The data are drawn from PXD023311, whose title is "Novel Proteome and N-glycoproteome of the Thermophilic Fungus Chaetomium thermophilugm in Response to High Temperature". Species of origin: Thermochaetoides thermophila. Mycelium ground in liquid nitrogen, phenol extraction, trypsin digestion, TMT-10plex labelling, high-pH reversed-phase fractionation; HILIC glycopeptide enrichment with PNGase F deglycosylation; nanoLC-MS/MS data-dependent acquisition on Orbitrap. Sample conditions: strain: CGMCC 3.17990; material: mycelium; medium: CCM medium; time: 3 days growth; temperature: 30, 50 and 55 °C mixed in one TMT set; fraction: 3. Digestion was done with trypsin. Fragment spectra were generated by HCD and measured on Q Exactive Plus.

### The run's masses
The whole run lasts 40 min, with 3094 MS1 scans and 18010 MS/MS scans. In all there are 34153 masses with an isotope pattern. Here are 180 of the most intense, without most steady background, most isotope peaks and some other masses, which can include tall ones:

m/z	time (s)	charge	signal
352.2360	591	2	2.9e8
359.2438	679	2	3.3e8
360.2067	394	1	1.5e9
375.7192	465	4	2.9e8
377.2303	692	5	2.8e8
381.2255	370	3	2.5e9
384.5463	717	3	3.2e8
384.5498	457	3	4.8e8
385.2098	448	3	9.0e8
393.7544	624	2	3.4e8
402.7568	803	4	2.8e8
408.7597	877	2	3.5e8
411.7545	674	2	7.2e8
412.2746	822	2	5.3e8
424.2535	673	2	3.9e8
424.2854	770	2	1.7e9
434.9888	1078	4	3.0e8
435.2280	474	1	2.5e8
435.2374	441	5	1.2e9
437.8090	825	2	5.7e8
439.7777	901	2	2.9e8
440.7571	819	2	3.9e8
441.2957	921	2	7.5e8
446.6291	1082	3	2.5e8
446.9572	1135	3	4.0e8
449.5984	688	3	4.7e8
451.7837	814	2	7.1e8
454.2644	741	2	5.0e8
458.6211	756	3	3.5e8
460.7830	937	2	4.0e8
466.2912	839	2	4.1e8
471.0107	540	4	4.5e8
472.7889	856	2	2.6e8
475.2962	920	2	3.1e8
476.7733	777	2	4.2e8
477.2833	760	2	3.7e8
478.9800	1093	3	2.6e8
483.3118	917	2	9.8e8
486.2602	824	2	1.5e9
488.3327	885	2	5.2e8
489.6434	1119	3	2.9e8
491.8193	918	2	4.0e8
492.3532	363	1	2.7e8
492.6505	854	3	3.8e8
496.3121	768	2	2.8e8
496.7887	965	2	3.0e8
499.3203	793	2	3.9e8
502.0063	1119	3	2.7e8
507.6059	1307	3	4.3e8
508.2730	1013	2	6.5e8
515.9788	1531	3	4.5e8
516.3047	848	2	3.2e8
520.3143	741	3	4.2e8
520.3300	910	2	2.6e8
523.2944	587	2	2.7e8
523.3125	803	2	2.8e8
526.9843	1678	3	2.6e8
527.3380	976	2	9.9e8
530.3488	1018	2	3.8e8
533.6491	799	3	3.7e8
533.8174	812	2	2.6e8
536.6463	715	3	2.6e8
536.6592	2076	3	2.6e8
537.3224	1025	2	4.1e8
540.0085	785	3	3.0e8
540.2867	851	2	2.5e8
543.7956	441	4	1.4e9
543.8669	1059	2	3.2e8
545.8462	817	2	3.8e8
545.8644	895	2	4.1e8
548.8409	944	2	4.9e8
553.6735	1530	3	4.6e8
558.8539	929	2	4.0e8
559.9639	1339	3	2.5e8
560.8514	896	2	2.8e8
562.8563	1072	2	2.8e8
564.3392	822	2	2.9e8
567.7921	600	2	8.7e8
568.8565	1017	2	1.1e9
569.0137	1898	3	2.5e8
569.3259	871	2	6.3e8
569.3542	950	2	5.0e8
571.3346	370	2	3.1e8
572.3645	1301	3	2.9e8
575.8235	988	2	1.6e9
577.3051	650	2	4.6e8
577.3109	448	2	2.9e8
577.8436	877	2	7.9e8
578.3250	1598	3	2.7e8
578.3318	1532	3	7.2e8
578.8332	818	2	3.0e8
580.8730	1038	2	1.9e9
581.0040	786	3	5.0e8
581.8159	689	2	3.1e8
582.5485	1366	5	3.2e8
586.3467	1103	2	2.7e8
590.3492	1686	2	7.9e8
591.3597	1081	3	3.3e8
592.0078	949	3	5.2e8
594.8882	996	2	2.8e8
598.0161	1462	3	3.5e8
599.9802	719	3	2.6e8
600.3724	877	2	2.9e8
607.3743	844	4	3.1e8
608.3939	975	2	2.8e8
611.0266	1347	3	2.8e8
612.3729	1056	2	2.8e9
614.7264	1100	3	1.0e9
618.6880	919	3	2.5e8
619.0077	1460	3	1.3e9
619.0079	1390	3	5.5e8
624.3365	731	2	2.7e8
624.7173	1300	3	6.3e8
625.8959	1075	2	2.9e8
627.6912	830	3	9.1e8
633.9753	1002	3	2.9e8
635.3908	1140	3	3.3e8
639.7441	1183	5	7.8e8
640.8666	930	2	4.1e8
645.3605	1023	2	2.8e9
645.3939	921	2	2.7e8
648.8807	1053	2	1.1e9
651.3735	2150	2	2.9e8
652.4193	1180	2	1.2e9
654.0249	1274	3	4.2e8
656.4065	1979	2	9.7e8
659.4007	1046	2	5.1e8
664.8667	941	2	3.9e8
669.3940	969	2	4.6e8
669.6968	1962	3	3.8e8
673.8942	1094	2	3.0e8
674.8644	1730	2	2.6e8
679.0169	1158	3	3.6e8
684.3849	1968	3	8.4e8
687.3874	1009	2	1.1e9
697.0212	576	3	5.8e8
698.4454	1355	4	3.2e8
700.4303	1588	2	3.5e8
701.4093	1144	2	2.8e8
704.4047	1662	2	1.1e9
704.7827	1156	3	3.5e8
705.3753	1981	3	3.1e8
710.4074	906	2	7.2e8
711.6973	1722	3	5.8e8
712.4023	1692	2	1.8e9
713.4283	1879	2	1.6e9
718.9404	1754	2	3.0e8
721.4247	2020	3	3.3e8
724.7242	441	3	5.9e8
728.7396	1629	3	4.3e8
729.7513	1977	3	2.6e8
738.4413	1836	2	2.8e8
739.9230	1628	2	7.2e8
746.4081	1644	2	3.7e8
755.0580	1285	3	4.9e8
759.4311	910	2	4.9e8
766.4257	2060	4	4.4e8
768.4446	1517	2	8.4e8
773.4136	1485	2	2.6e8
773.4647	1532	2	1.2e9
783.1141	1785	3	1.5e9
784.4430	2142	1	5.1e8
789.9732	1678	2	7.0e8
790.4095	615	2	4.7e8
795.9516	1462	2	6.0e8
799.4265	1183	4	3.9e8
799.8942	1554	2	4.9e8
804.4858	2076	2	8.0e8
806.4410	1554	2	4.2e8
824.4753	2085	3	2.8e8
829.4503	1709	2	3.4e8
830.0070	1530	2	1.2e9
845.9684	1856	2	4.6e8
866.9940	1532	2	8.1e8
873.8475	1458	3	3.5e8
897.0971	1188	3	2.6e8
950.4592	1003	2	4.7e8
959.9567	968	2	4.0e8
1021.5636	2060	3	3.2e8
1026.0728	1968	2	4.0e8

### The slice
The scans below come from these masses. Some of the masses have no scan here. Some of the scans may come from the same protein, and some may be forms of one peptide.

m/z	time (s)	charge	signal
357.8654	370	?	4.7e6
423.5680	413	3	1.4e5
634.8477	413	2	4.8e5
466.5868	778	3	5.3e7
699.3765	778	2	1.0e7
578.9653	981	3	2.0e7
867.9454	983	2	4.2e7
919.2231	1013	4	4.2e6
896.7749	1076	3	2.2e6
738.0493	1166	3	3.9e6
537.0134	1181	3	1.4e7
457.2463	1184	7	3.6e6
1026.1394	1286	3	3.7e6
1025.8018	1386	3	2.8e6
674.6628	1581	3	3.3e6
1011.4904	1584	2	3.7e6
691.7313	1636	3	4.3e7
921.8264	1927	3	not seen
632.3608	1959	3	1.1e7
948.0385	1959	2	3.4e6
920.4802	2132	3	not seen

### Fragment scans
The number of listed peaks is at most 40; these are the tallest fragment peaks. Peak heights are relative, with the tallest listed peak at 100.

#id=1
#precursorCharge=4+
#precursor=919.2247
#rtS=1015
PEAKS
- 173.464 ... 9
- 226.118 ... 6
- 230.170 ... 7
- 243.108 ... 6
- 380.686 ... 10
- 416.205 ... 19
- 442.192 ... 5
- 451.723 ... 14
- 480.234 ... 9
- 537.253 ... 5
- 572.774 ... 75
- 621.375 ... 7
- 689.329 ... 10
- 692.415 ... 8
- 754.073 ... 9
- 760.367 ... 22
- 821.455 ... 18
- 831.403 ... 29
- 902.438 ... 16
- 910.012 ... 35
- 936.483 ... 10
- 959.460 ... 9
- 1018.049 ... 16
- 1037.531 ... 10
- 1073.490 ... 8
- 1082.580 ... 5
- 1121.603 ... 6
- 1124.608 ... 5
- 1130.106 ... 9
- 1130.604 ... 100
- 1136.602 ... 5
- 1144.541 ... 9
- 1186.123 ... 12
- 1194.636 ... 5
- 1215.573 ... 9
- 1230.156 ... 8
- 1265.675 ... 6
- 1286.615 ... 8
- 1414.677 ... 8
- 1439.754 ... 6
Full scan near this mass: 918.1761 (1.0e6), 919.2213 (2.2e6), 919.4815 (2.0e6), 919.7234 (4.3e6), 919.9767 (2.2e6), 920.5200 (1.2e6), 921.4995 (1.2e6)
Putative IDs: {"[+229.1629]-EDSGAAAAGNAAAQPQSEPLK[+229.1629]DVTN[+0.9840]EASTGK[+229.1629]": "secure"}
From: RRM domain-containing protein (CTHT_0034440, G0S6C7, Chaetomium thermophilum)
Assigned peaks: 621.375 -> y(4), 692.415 -> y(5), 821.455 -> y(6), 936.483 -> y(7), 1037.531 -> y(8), 1136.602 -> y(9), 910.012 -> y(13)++, 1018.049 -> y(15)++, 1130.604 -> y(17)++, 754.073 -> y(17)+++, 1194.636 -> y(18)++, 1230.156 -> y(19)++, 1265.675 -> y(20)++, 689.329 -> b(5), 760.367 -> b(6), 831.403 -> b(7), 902.438 -> b(8), 959.460 -> b(9), 1144.541 -> b(11), 1215.573 -> b(12), 1286.615 -> b(13), 1414.677 -> b(14), 1121.603 -> y(17)-H2O++, 1186.123 -> y(18)-NH3++, 226.118 -> internal QP, 243.108 -> internal AGN, 442.192 -> internal PQSE, 230.170 -> intact tag

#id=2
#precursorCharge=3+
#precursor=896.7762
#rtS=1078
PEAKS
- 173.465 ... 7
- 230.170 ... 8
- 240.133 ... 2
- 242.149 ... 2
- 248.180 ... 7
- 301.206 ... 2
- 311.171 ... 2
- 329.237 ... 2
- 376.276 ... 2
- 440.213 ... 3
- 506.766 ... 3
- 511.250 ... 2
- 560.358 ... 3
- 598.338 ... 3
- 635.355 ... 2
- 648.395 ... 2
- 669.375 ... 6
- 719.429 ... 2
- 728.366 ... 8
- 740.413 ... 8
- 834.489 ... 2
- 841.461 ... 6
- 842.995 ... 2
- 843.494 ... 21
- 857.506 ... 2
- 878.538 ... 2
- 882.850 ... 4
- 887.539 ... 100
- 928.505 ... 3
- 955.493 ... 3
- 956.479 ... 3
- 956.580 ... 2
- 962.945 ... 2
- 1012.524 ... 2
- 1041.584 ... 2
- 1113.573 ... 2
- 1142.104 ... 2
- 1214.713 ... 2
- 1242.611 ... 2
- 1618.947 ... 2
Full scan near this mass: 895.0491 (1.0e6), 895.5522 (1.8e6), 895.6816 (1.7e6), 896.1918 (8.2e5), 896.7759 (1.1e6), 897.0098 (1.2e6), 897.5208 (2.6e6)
Putative IDs: {"[+229.1629]-APEAAATNGTENVAPAAAEATTTTASA": "probable"}
From: RRM domain-containing protein (CTHT_0034440, G0S6C7, Chaetomium thermophilum)
Assigned peaks: 301.206 -> b(1), 598.338 -> b(4), 669.375 -> b(5), 740.413 -> b(6), 841.461 -> b(7), 955.493 -> b(8), 1012.524 -> b(9), 1113.573 -> b(10), 1242.611 -> b(11), 230.170 -> intact tag

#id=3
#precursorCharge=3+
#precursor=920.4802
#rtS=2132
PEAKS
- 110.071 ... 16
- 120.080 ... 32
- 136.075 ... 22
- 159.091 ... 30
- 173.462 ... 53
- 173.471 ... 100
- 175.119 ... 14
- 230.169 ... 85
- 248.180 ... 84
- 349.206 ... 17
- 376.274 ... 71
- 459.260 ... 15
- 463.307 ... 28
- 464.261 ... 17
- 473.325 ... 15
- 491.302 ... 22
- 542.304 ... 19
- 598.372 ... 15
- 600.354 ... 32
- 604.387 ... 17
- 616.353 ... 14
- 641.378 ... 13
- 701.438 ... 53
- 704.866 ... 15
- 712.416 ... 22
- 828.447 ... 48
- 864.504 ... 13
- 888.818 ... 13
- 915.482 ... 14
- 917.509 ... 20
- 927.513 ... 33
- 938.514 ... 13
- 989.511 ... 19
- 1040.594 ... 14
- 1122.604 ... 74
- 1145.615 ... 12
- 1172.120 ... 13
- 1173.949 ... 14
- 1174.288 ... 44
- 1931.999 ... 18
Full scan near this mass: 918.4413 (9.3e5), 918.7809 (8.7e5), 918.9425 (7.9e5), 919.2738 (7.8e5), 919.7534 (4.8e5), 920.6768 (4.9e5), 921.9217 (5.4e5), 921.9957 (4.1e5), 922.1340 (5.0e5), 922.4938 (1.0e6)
Putative IDs: {"[+229.1629]-ESGISTLIDAMM[+15.9949]AAPSPWLPQAAR via the M+1 peak": "uncertain", "[+229.1629]-ESGISTLIDAM[+15.9949]MAAPSPWLPQAAR via the M+1 peak": "uncertain"}
From: ABC transporter domain-containing protein (CTHT_0043490, G0S8U8, Chaetomium thermophilum)
Assigned peaks for the first candidate: 175.119 -> y(1), 542.304 -> y(5), 938.514 -> y(8), 1122.604 -> y(10), 616.353 -> b(4), 917.509 -> b(7), 1145.615 -> b(9), 159.091 -> imm W, 230.169 -> intact tag

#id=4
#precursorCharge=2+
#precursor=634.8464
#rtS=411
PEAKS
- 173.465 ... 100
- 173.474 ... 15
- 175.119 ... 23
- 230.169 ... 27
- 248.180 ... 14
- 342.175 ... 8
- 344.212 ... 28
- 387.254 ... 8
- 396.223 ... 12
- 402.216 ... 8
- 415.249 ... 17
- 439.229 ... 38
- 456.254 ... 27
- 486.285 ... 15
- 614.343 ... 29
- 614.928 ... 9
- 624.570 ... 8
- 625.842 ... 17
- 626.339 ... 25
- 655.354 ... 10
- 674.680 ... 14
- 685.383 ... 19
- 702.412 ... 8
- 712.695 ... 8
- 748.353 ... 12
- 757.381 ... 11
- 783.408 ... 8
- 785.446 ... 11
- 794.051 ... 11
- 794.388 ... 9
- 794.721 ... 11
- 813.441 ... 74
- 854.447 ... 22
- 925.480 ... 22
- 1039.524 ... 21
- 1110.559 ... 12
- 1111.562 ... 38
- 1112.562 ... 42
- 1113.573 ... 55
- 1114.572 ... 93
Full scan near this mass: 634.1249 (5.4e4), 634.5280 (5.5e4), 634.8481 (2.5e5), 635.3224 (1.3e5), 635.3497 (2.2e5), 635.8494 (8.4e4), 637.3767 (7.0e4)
Putative IDs: {"[+229.1629]-NAAQAQPPSR": "secure"}
From: non-specific serine/threonine protein kinase (CTHT_0023350, G0S4S4, Chaetomium thermophilum)
Assigned peaks: 175.119 -> y(1), 456.254 -> y(4), 655.354 -> y(6), 783.408 -> y(7), 854.447 -> y(8), 925.480 -> y(9), 344.212 -> b(1), 415.249 -> b(2), 486.285 -> b(3), 614.343 -> b(4), 685.383 -> b(5), 813.441 -> b(6), 342.175 -> y(3)-NH3, 439.229 -> y(4)-NH3, 387.254 -> a(2), 785.446 -> a(6), 625.842 -> p-H2O++, 626.339 -> p-NH3++, 230.169 -> intact tag

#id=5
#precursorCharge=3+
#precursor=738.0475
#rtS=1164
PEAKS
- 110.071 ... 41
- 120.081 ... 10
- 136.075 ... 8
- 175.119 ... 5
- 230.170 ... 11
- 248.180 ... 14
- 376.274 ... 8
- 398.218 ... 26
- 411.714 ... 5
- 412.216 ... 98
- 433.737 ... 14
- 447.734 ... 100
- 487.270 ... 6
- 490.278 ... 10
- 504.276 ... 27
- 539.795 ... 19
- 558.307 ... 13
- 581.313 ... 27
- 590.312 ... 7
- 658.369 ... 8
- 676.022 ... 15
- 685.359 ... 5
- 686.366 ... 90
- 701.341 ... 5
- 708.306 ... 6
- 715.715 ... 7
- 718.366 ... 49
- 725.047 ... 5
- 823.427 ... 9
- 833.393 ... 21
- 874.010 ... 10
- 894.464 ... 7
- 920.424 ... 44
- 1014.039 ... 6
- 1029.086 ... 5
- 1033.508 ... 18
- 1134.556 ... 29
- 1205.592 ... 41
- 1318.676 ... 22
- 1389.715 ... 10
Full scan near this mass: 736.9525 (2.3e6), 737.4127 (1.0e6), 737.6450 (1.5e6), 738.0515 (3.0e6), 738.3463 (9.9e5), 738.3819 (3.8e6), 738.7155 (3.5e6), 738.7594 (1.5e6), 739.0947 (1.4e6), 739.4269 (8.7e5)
Putative IDs: {"[+229.1629]-EQAQHAIATLSN[+0.9840]QNLMGR": "secure"}
From: RRM domain-containing protein (CTHT_0048550, G0SB16, Chaetomium thermophilum)
Assigned peaks: 175.119 -> y(1), 590.312 -> y(5), 718.366 -> y(6), 833.393 -> y(7), 920.424 -> y(8), 1033.508 -> y(9), 1134.556 -> y(10), 1205.592 -> y(11), 1318.676 -> y(12), 1389.715 -> y(13), 487.270 -> b(2), 558.307 -> b(3), 686.366 -> b(4), 823.427 -> b(5), 412.216 -> b(5)++, 894.464 -> b(6), 447.734 -> b(6)++, 504.276 -> b(7)++, 539.795 -> b(8)++, 701.341 -> y(6)-NH3, 581.313 -> b(9)-H2O++, 658.369 -> a(4), 110.071 -> imm H, 230.170 -> intact tag

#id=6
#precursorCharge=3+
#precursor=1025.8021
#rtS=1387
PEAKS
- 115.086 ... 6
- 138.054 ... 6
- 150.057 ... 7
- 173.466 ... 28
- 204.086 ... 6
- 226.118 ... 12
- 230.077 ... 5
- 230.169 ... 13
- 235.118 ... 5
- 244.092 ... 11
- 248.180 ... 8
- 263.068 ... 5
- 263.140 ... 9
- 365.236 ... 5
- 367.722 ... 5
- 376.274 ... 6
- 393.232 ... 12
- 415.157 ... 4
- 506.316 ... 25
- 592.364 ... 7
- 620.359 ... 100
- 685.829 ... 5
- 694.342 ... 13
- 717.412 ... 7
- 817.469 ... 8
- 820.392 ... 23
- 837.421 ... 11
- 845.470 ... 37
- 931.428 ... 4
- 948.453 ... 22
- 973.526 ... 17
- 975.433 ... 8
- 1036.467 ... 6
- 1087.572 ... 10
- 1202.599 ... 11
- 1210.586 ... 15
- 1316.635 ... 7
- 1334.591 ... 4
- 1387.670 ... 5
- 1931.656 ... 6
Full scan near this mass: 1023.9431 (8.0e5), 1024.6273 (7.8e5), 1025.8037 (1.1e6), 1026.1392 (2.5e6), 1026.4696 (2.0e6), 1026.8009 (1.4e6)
Putative IDs: {"[+229.1629]-YLNPQQNDNAM[+15.9949]DTDPHAGLTQDQIM": "secure"}
From: RRM domain-containing protein (CTHT_0048550, G0SB16, Chaetomium thermophilum)
Assigned peaks: 150.057 -> y(1), 263.140 -> y(2), 1210.586 -> y(11), 393.232 -> b(1), 506.316 -> b(2), 620.359 -> b(3), 717.412 -> b(4), 845.470 -> b(5), 973.526 -> b(6), 1087.572 -> b(7), 1202.599 -> b(8), 1316.635 -> b(9), 1387.670 -> b(10), 1334.591 -> b(22)-NH3++, 365.236 -> a(1), 592.364 -> a(3), 226.118 -> internal PQ, 230.077 -> internal ND, 235.118 -> internal PH, 244.092 -> internal QD, 263.068 -> internal M[+15.9949]D, 415.157 -> internal NDNA, 230.169 -> intact tag

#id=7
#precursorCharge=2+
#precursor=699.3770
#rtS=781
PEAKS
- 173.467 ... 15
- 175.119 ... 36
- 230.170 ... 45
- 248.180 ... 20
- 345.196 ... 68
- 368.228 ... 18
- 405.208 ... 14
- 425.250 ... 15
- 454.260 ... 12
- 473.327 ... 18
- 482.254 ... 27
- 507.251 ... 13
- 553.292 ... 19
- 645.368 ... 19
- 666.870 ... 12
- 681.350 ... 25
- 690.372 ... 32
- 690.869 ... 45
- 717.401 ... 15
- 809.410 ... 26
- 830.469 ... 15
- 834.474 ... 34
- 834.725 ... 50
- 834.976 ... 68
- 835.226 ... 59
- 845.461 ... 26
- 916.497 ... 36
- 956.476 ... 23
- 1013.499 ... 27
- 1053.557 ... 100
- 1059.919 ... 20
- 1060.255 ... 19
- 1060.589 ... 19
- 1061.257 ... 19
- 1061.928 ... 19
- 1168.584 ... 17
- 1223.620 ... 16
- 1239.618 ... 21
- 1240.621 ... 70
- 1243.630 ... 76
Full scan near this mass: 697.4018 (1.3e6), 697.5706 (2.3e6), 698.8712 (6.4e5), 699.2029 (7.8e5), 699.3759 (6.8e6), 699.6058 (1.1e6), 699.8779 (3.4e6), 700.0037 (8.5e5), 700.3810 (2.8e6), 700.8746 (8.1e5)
Putative IDs: {"[+229.1629]-DHAQQFGPLR": "secure"}
From: Alpha-ketoglutarate dehydrogenase subunit 4, mitochondrial (KGD4, P9WES8, Chaetomium thermophilum)
Assigned peaks: 175.119 -> y(1), 717.401 -> y(6), 845.461 -> y(7), 916.497 -> y(8), 1053.557 -> y(9), 345.196 -> b(1), 482.254 -> b(2), 553.292 -> b(3), 681.350 -> b(4), 809.410 -> b(5), 405.208 -> b(5)++, 956.476 -> b(6), 1013.499 -> b(7), 507.251 -> b(7)++, 368.228 -> y(3)-NH3, 425.250 -> y(4)-NH3, 454.260 -> a(2), 690.372 -> p-H2O++, 690.869 -> p-NH3++, 230.170 -> intact tag

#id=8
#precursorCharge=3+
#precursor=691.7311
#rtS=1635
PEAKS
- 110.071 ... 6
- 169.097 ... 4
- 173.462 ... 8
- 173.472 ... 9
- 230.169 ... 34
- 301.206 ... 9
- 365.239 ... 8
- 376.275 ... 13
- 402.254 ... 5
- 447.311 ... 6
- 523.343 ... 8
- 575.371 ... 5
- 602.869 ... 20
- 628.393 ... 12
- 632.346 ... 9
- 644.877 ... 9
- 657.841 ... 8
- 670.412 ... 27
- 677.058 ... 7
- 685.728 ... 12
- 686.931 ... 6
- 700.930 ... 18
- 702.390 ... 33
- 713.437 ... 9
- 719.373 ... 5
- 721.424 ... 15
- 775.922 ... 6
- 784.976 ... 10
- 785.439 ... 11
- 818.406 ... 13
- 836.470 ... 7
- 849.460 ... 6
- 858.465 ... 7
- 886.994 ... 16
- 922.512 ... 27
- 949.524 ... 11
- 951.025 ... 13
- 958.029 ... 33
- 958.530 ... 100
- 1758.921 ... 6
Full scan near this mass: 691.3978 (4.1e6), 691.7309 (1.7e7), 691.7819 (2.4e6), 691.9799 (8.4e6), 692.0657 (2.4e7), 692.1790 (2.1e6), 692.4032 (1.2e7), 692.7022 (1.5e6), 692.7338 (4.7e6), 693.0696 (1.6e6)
Putative IDs: {"[+229.1629]-ATTEGELK[+229.1629]DFFK[+229.1629]": "secure"}
From: RRM domain-containing protein (CTHT_0034440, G0S6C7, Chaetomium thermophilum)
Assigned peaks: 376.275 -> y(1), 523.343 -> y(2), 670.412 -> y(3), 785.439 -> y(4), 628.393 -> y(6)++, 721.424 -> y(8)++, 836.470 -> y(10)++, 886.994 -> y(11)++, 301.206 -> b(1), 402.254 -> b(2), 632.346 -> b(4), 818.406 -> b(6), 644.877 -> b(8)++, 702.390 -> b(9)++, 775.922 -> b(10)++, 849.460 -> b(11)++, 685.728 -> p-H2O+++, 230.169 -> intact tag

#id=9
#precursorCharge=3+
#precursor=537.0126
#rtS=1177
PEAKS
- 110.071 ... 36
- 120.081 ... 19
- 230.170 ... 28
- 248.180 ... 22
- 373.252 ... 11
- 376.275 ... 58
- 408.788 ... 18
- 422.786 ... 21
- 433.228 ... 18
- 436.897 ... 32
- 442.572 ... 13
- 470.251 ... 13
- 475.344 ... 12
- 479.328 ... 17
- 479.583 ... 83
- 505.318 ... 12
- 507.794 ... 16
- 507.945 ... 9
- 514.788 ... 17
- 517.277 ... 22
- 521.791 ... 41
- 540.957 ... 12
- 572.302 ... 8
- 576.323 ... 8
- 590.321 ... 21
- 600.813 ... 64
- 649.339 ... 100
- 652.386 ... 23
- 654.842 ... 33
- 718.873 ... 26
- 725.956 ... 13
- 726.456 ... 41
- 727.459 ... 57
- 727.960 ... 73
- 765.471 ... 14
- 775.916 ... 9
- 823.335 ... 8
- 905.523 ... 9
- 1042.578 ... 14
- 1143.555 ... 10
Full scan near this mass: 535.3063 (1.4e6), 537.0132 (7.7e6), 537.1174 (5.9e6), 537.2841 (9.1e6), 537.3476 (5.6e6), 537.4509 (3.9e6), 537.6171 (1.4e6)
Putative IDs: {"[+229.1629]-K[+229.1629]TGVLFEK[+229.1629]": "secure"}
From: Pre-mRNA-processing factor 19 (CTHT_0072540, G0SFY0, Chaetomium thermophilum)
Assigned peaks: 376.275 -> y(1), 505.318 -> y(2), 652.386 -> y(3), 765.471 -> y(4), 373.252 -> b(3)++, 422.786 -> b(4)++, 479.328 -> b(5)++, 120.081 -> imm F, 230.170 -> intact tag

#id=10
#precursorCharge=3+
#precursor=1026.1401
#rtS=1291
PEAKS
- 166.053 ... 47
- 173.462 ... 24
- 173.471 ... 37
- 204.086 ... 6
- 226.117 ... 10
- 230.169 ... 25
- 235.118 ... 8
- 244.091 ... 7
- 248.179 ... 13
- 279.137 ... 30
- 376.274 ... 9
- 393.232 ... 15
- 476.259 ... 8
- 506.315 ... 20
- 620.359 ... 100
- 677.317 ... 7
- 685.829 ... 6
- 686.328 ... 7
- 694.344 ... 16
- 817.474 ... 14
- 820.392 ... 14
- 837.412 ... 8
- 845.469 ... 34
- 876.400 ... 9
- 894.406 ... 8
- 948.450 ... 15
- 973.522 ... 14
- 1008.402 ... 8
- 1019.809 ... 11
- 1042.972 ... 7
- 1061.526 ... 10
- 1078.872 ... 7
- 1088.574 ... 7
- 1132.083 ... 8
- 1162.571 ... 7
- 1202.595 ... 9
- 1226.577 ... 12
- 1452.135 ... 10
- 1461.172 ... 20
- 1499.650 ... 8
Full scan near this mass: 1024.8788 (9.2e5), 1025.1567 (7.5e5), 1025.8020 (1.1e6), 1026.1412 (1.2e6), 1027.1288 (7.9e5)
Putative IDs: {"[+229.1629]-YLNPQQNDNAMDTDPHAGLTQDQIM[+15.9949] via the M+1 peak": "probable"}
From: RRM domain-containing protein (CTHT_0048550, G0SB16, Chaetomium thermophilum)
Assigned peaks: 166.053 -> y(1), 279.137 -> y(2), 1226.577 -> y(11), 393.232 -> b(1), 506.315 -> b(2), 620.359 -> b(3), 845.469 -> b(5), 973.522 -> b(6), 1202.595 -> b(8), 817.474 -> a(5), 226.117 -> internal PQ, 235.118 -> internal PH, 244.091 -> internal QD, 476.259 -> internal PHAGL, 230.169 -> intact tag

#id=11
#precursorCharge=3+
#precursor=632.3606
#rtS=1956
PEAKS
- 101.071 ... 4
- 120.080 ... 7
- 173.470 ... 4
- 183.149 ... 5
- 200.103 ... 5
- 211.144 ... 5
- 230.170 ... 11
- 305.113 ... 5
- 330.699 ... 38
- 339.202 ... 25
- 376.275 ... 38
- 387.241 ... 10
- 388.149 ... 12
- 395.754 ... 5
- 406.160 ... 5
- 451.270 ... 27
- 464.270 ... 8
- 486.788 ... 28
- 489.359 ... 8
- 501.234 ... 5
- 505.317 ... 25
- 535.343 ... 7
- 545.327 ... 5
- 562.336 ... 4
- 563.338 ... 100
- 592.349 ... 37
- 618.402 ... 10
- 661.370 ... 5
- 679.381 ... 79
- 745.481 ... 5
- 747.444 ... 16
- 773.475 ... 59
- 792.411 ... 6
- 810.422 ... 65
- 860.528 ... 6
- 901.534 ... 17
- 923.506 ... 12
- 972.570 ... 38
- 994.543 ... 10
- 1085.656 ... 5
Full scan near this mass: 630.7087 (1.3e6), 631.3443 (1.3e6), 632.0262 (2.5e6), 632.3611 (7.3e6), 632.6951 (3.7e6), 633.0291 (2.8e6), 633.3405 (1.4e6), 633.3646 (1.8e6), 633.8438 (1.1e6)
Putative IDs: {"[+229.1629]-FSVPIQAIMSSEK[+229.1629]": "secure"}
From: ABC transporter domain-containing protein (CTHT_0043490, G0S8U8, Chaetomium thermophilum)
Assigned peaks: 376.275 -> y(1), 505.317 -> y(2), 592.349 -> y(3), 679.381 -> y(4), 810.422 -> y(5), 923.506 -> y(6), 994.543 -> y(7), 464.270 -> b(2), 563.338 -> b(3), 773.475 -> b(5), 901.534 -> b(6), 972.570 -> b(7), 1085.656 -> b(8), 661.370 -> y(4)-H2O, 792.411 -> y(5)-H2O, 545.327 -> b(3)-H2O, 535.343 -> a(3), 745.481 -> a(5), 183.149 -> internal PI-CO, 200.103 -> internal QA, 211.144 -> internal PI, 339.202 -> internal PIQ, 101.071 -> imm Q, 120.080 -> imm F, 230.170 -> intact tag

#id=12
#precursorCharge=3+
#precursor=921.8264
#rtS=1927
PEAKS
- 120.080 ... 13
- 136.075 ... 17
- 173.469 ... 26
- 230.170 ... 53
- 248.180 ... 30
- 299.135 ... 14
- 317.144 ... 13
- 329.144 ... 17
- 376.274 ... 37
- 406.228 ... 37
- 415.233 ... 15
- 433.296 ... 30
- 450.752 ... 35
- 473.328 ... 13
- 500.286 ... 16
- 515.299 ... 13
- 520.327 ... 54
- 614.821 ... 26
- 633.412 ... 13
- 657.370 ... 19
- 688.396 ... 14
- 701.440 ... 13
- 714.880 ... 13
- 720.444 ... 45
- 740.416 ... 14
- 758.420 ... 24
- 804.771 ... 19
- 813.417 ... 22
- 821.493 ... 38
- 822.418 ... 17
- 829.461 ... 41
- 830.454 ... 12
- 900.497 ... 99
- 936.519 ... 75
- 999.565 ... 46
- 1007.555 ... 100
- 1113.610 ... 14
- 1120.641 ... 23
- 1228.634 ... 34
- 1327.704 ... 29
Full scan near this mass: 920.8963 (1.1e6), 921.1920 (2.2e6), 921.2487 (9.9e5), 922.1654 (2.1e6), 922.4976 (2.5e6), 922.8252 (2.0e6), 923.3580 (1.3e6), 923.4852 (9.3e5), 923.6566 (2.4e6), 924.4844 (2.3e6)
Putative IDs: {"[+229.1629]-VADAATAAVNDVTNTLAN[+0.9840]TSISGK[+229.1629]": "secure"}
From: RRM domain-containing protein (CTHT_0034440, G0S6C7, Chaetomium thermophilum)
Assigned peaks: 376.274 -> y(1), 433.296 -> y(2), 520.327 -> y(3), 633.412 -> y(4), 720.444 -> y(5), 821.493 -> y(6), 936.519 -> y(7), 1007.555 -> y(8), 1120.641 -> y(9), 515.299 -> b(3), 657.370 -> b(5), 758.420 -> b(6), 829.461 -> b(7), 900.497 -> b(8), 999.565 -> b(9), 1113.610 -> b(10), 1228.634 -> b(11), 1327.704 -> b(12), 740.416 -> b(6)-H2O, 299.135 -> internal TNT-H2O, 317.144 -> internal TNT, 329.144 -> internal VND, 230.170 -> intact tag

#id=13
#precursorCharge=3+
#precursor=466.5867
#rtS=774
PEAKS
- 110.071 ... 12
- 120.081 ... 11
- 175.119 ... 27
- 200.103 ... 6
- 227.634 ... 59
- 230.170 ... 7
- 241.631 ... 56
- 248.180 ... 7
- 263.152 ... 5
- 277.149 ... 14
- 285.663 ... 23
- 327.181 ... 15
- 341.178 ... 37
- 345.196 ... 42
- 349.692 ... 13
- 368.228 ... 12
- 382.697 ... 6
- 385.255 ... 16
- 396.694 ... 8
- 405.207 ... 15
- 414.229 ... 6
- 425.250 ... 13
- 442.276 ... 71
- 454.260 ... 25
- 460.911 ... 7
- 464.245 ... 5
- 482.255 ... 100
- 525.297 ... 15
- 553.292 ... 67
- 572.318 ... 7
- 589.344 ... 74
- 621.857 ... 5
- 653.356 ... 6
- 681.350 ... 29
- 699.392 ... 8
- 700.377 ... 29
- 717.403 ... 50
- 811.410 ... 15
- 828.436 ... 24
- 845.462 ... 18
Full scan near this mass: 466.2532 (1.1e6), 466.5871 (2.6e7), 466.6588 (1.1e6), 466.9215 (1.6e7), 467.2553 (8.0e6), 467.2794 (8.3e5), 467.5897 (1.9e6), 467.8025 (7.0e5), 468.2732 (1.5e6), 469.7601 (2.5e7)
Same neutral mass as scan 7, in a different charge state and at about the same time. Shared peaks include scan 7's b(1), b(2), b(3), b(4), b(5)++, y(1), y(6) and y(7).
Putative IDs: {"[+229.1629]-DHAQQFGPLR": "secure"}
From: Alpha-ketoglutarate dehydrogenase subunit 4, mitochondrial (KGD4, P9WES8, Chaetomium thermophilum)
Assigned peaks: 175.119 -> y(1), 385.255 -> y(3), 442.276 -> y(4), 589.344 -> y(5), 717.403 -> y(6), 845.462 -> y(7), 345.196 -> b(1), 482.255 -> b(2), 241.631 -> b(2)++, 553.292 -> b(3), 277.149 -> b(3)++, 681.350 -> b(4), 341.178 -> b(4)++, 405.207 -> b(5)++, 368.228 -> y(3)-NH3, 425.250 -> y(4)-NH3, 572.318 -> y(5)-NH3, 700.377 -> y(6)-NH3, 828.436 -> y(7)-NH3, 464.245 -> b(2)-H2O, 396.694 -> b(5)-NH3++, 454.260 -> a(2), 525.297 -> a(3), 653.356 -> a(4), 460.911 -> p-NH3+++, 200.103 -> internal AQ, 110.071 -> imm H, 120.081 -> imm F, 230.170 -> intact tag

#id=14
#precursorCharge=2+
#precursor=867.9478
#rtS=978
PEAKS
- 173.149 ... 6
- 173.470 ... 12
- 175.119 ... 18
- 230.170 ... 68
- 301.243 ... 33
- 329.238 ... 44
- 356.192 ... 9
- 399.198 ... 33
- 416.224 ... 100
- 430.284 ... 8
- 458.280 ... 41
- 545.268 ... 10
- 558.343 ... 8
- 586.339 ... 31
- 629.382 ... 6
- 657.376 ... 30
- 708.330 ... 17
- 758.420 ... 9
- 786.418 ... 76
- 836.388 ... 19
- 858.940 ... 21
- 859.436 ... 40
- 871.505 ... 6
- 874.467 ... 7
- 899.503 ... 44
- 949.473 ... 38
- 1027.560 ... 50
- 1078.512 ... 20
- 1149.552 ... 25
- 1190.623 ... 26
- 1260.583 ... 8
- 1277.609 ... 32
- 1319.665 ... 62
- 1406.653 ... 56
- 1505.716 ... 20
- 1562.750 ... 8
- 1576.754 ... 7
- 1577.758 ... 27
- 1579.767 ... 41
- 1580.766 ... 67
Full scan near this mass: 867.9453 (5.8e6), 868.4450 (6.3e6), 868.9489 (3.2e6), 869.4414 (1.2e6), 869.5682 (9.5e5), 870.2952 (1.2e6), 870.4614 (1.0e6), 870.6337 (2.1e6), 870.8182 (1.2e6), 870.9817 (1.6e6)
Putative IDs: {"[+229.1629]-VEQAEIQYEPSGR": "secure"}
From: RRM domain-containing protein (CTHT_0048550, G0SB16, Chaetomium thermophilum)
Assigned peaks: 175.119 -> y(1), 416.224 -> y(4), 545.268 -> y(5), 708.330 -> y(6), 836.388 -> y(7), 949.473 -> y(8), 1078.512 -> y(9), 1149.552 -> y(10), 1277.609 -> y(11), 1406.653 -> y(12), 329.238 -> b(1), 458.280 -> b(2), 586.339 -> b(3), 657.376 -> b(4), 786.418 -> b(5), 899.503 -> b(6), 1027.560 -> b(7), 1190.623 -> b(8), 1319.665 -> b(9), 399.198 -> y(4)-NH3, 1260.583 -> y(11)-NH3, 301.243 -> a(1), 430.284 -> a(2), 558.343 -> a(3), 629.382 -> a(4), 758.420 -> a(5), 871.505 -> a(6), 858.940 -> p-H2O++, 859.436 -> p-NH3++, 230.170 -> intact tag

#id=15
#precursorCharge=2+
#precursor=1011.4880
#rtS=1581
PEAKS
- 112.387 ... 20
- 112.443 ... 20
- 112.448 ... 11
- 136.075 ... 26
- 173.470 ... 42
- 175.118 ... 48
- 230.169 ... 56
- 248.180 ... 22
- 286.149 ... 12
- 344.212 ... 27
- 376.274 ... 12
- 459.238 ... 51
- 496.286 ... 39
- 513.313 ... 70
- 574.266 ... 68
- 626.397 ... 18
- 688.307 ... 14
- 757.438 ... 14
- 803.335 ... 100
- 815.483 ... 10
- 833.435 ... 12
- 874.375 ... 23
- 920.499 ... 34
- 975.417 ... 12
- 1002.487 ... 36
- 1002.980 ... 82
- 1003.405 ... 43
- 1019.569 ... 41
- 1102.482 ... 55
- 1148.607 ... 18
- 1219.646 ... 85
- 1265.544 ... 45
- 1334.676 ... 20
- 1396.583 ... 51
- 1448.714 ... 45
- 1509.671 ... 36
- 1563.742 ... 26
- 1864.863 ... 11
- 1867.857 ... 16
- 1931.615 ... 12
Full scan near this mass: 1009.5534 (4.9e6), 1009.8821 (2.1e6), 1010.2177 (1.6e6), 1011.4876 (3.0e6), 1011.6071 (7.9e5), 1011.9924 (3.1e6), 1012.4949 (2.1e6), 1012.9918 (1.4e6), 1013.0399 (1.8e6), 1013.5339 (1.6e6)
Putative IDs: {"[+229.1629]-NDDNDAEVYMLPLQR": "secure"}
From: ABC transporter domain-containing protein (CTHT_0043490, G0S8U8, Chaetomium thermophilum)
Assigned peaks: 175.118 -> y(1), 513.313 -> y(4), 626.397 -> y(5), 757.438 -> y(6), 920.499 -> y(7), 1019.569 -> y(8), 1148.607 -> y(9), 1219.646 -> y(10), 1334.676 -> y(11), 1448.714 -> y(12), 1563.742 -> y(13), 344.212 -> b(1), 459.238 -> b(2), 574.266 -> b(3), 688.307 -> b(4), 803.335 -> b(5), 874.375 -> b(6), 1003.405 -> b(7), 1102.482 -> b(8), 1265.544 -> b(9), 1396.583 -> b(10), 1509.671 -> b(11), 286.149 -> y(2)-NH3, 496.286 -> y(4)-NH3, 975.417 -> a(7), 1002.487 -> p-H2O++, 1002.980 -> p-NH3++, 136.075 -> imm Y, 230.169 -> intact tag

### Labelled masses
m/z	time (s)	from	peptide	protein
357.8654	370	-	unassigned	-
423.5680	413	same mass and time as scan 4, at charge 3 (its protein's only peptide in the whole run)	[+229.1629]-NAAQAQPPSR	non-specific serine/threonine protein kinase (G0S4S4) (rests on one peptide)
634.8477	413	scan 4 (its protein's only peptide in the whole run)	[+229.1629]-NAAQAQPPSR	non-specific serine/threonine protein kinase (G0S4S4) (rests on one peptide)
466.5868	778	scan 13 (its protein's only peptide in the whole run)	[+229.1629]-DHAQQFGPLR	KGD4 (rests on one peptide)
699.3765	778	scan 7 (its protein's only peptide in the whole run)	[+229.1629]-DHAQQFGPLR	KGD4 (rests on one peptide)
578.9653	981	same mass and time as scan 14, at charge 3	[+229.1629]-VEQAEIQYEPSGR	RRM domain-containing protein (G0SB16)
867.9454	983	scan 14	[+229.1629]-VEQAEIQYEPSGR	RRM domain-containing protein (G0SB16)
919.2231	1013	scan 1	[+229.1629]-EDSGAAAAGNAAAQPQSEPLK[+229.1629]DVTN[+0.9840]EASTGK[+229.1629]	RRM domain-containing protein (G0S6C7)
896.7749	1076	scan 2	[+229.1629]-APEAAATNGTENVAPAAAEATTTTASA	RRM domain-containing protein (G0S6C7)
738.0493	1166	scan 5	[+229.1629]-EQAQHAIATLSN[+0.9840]QNLMGR	RRM domain-containing protein (G0SB16)
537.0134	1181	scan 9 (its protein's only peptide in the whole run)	[+229.1629]-K[+229.1629]TGVLFEK[+229.1629]	Pre-mRNA-processing factor 19 (G0SFY0) (rests on one peptide)
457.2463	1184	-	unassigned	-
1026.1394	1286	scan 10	[+229.1629]-YLNPQQNDNAMDTDPHAGLTQDQIM[+15.9949] via the M+1 peak	RRM domain-containing protein (G0SB16)
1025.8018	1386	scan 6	[+229.1629]-YLNPQQNDNAM[+15.9949]DTDPHAGLTQDQIM	RRM domain-containing protein (G0SB16)
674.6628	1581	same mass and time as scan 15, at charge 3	[+229.1629]-NDDNDAEVYMLPLQR	ABC transporter domain-containing protein (G0S8U8)
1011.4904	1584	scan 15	[+229.1629]-NDDNDAEVYMLPLQR	ABC transporter domain-containing protein (G0S8U8)
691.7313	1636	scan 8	[+229.1629]-ATTEGELK[+229.1629]DFFK[+229.1629]	RRM domain-containing protein (G0S6C7)
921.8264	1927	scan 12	[+229.1629]-VADAATAAVNDVTNTLAN[+0.9840]TSISGK[+229.1629]	RRM domain-containing protein (G0S6C7)
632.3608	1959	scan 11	[+229.1629]-FSVPIQAIMSSEK[+229.1629]	ABC transporter domain-containing protein (G0S8U8)
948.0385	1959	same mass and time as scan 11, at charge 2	[+229.1629]-FSVPIQAIMSSEK[+229.1629]	ABC transporter domain-containing protein (G0S8U8)
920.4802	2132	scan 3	[+229.1629]-ESGISTLIDAMM[+15.9949]AAPSPWLPQAAR via the M+1 peak (site uncertain)	ABC transporter domain-containing protein (G0S8U8)

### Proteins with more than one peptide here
- Scans 1, 2, 8 and 12: 4 peptides of RRM domain-containing protein (CTHT_0034440, G0S6C7, Chaetomium thermophilum). These scans cover residues 8-31, 63-74, 183-213 and 343-369 of its 369 residues.
- Scans 3, 11 and 15: 3 peptides of ABC transporter domain-containing protein (CTHT_0043490, G0S8U8, Chaetomium thermophilum). These scans cover residues 174-188, 259-282 and 1545-1557 of its 1631 residues.
- Scans 5, 6, 10 and 14: 3 peptides of RRM domain-containing protein (CTHT_0048550, G0SB16, Chaetomium thermophilum). These scans cover residues 298-315, 539-551 and 590-614 of its 614 residues.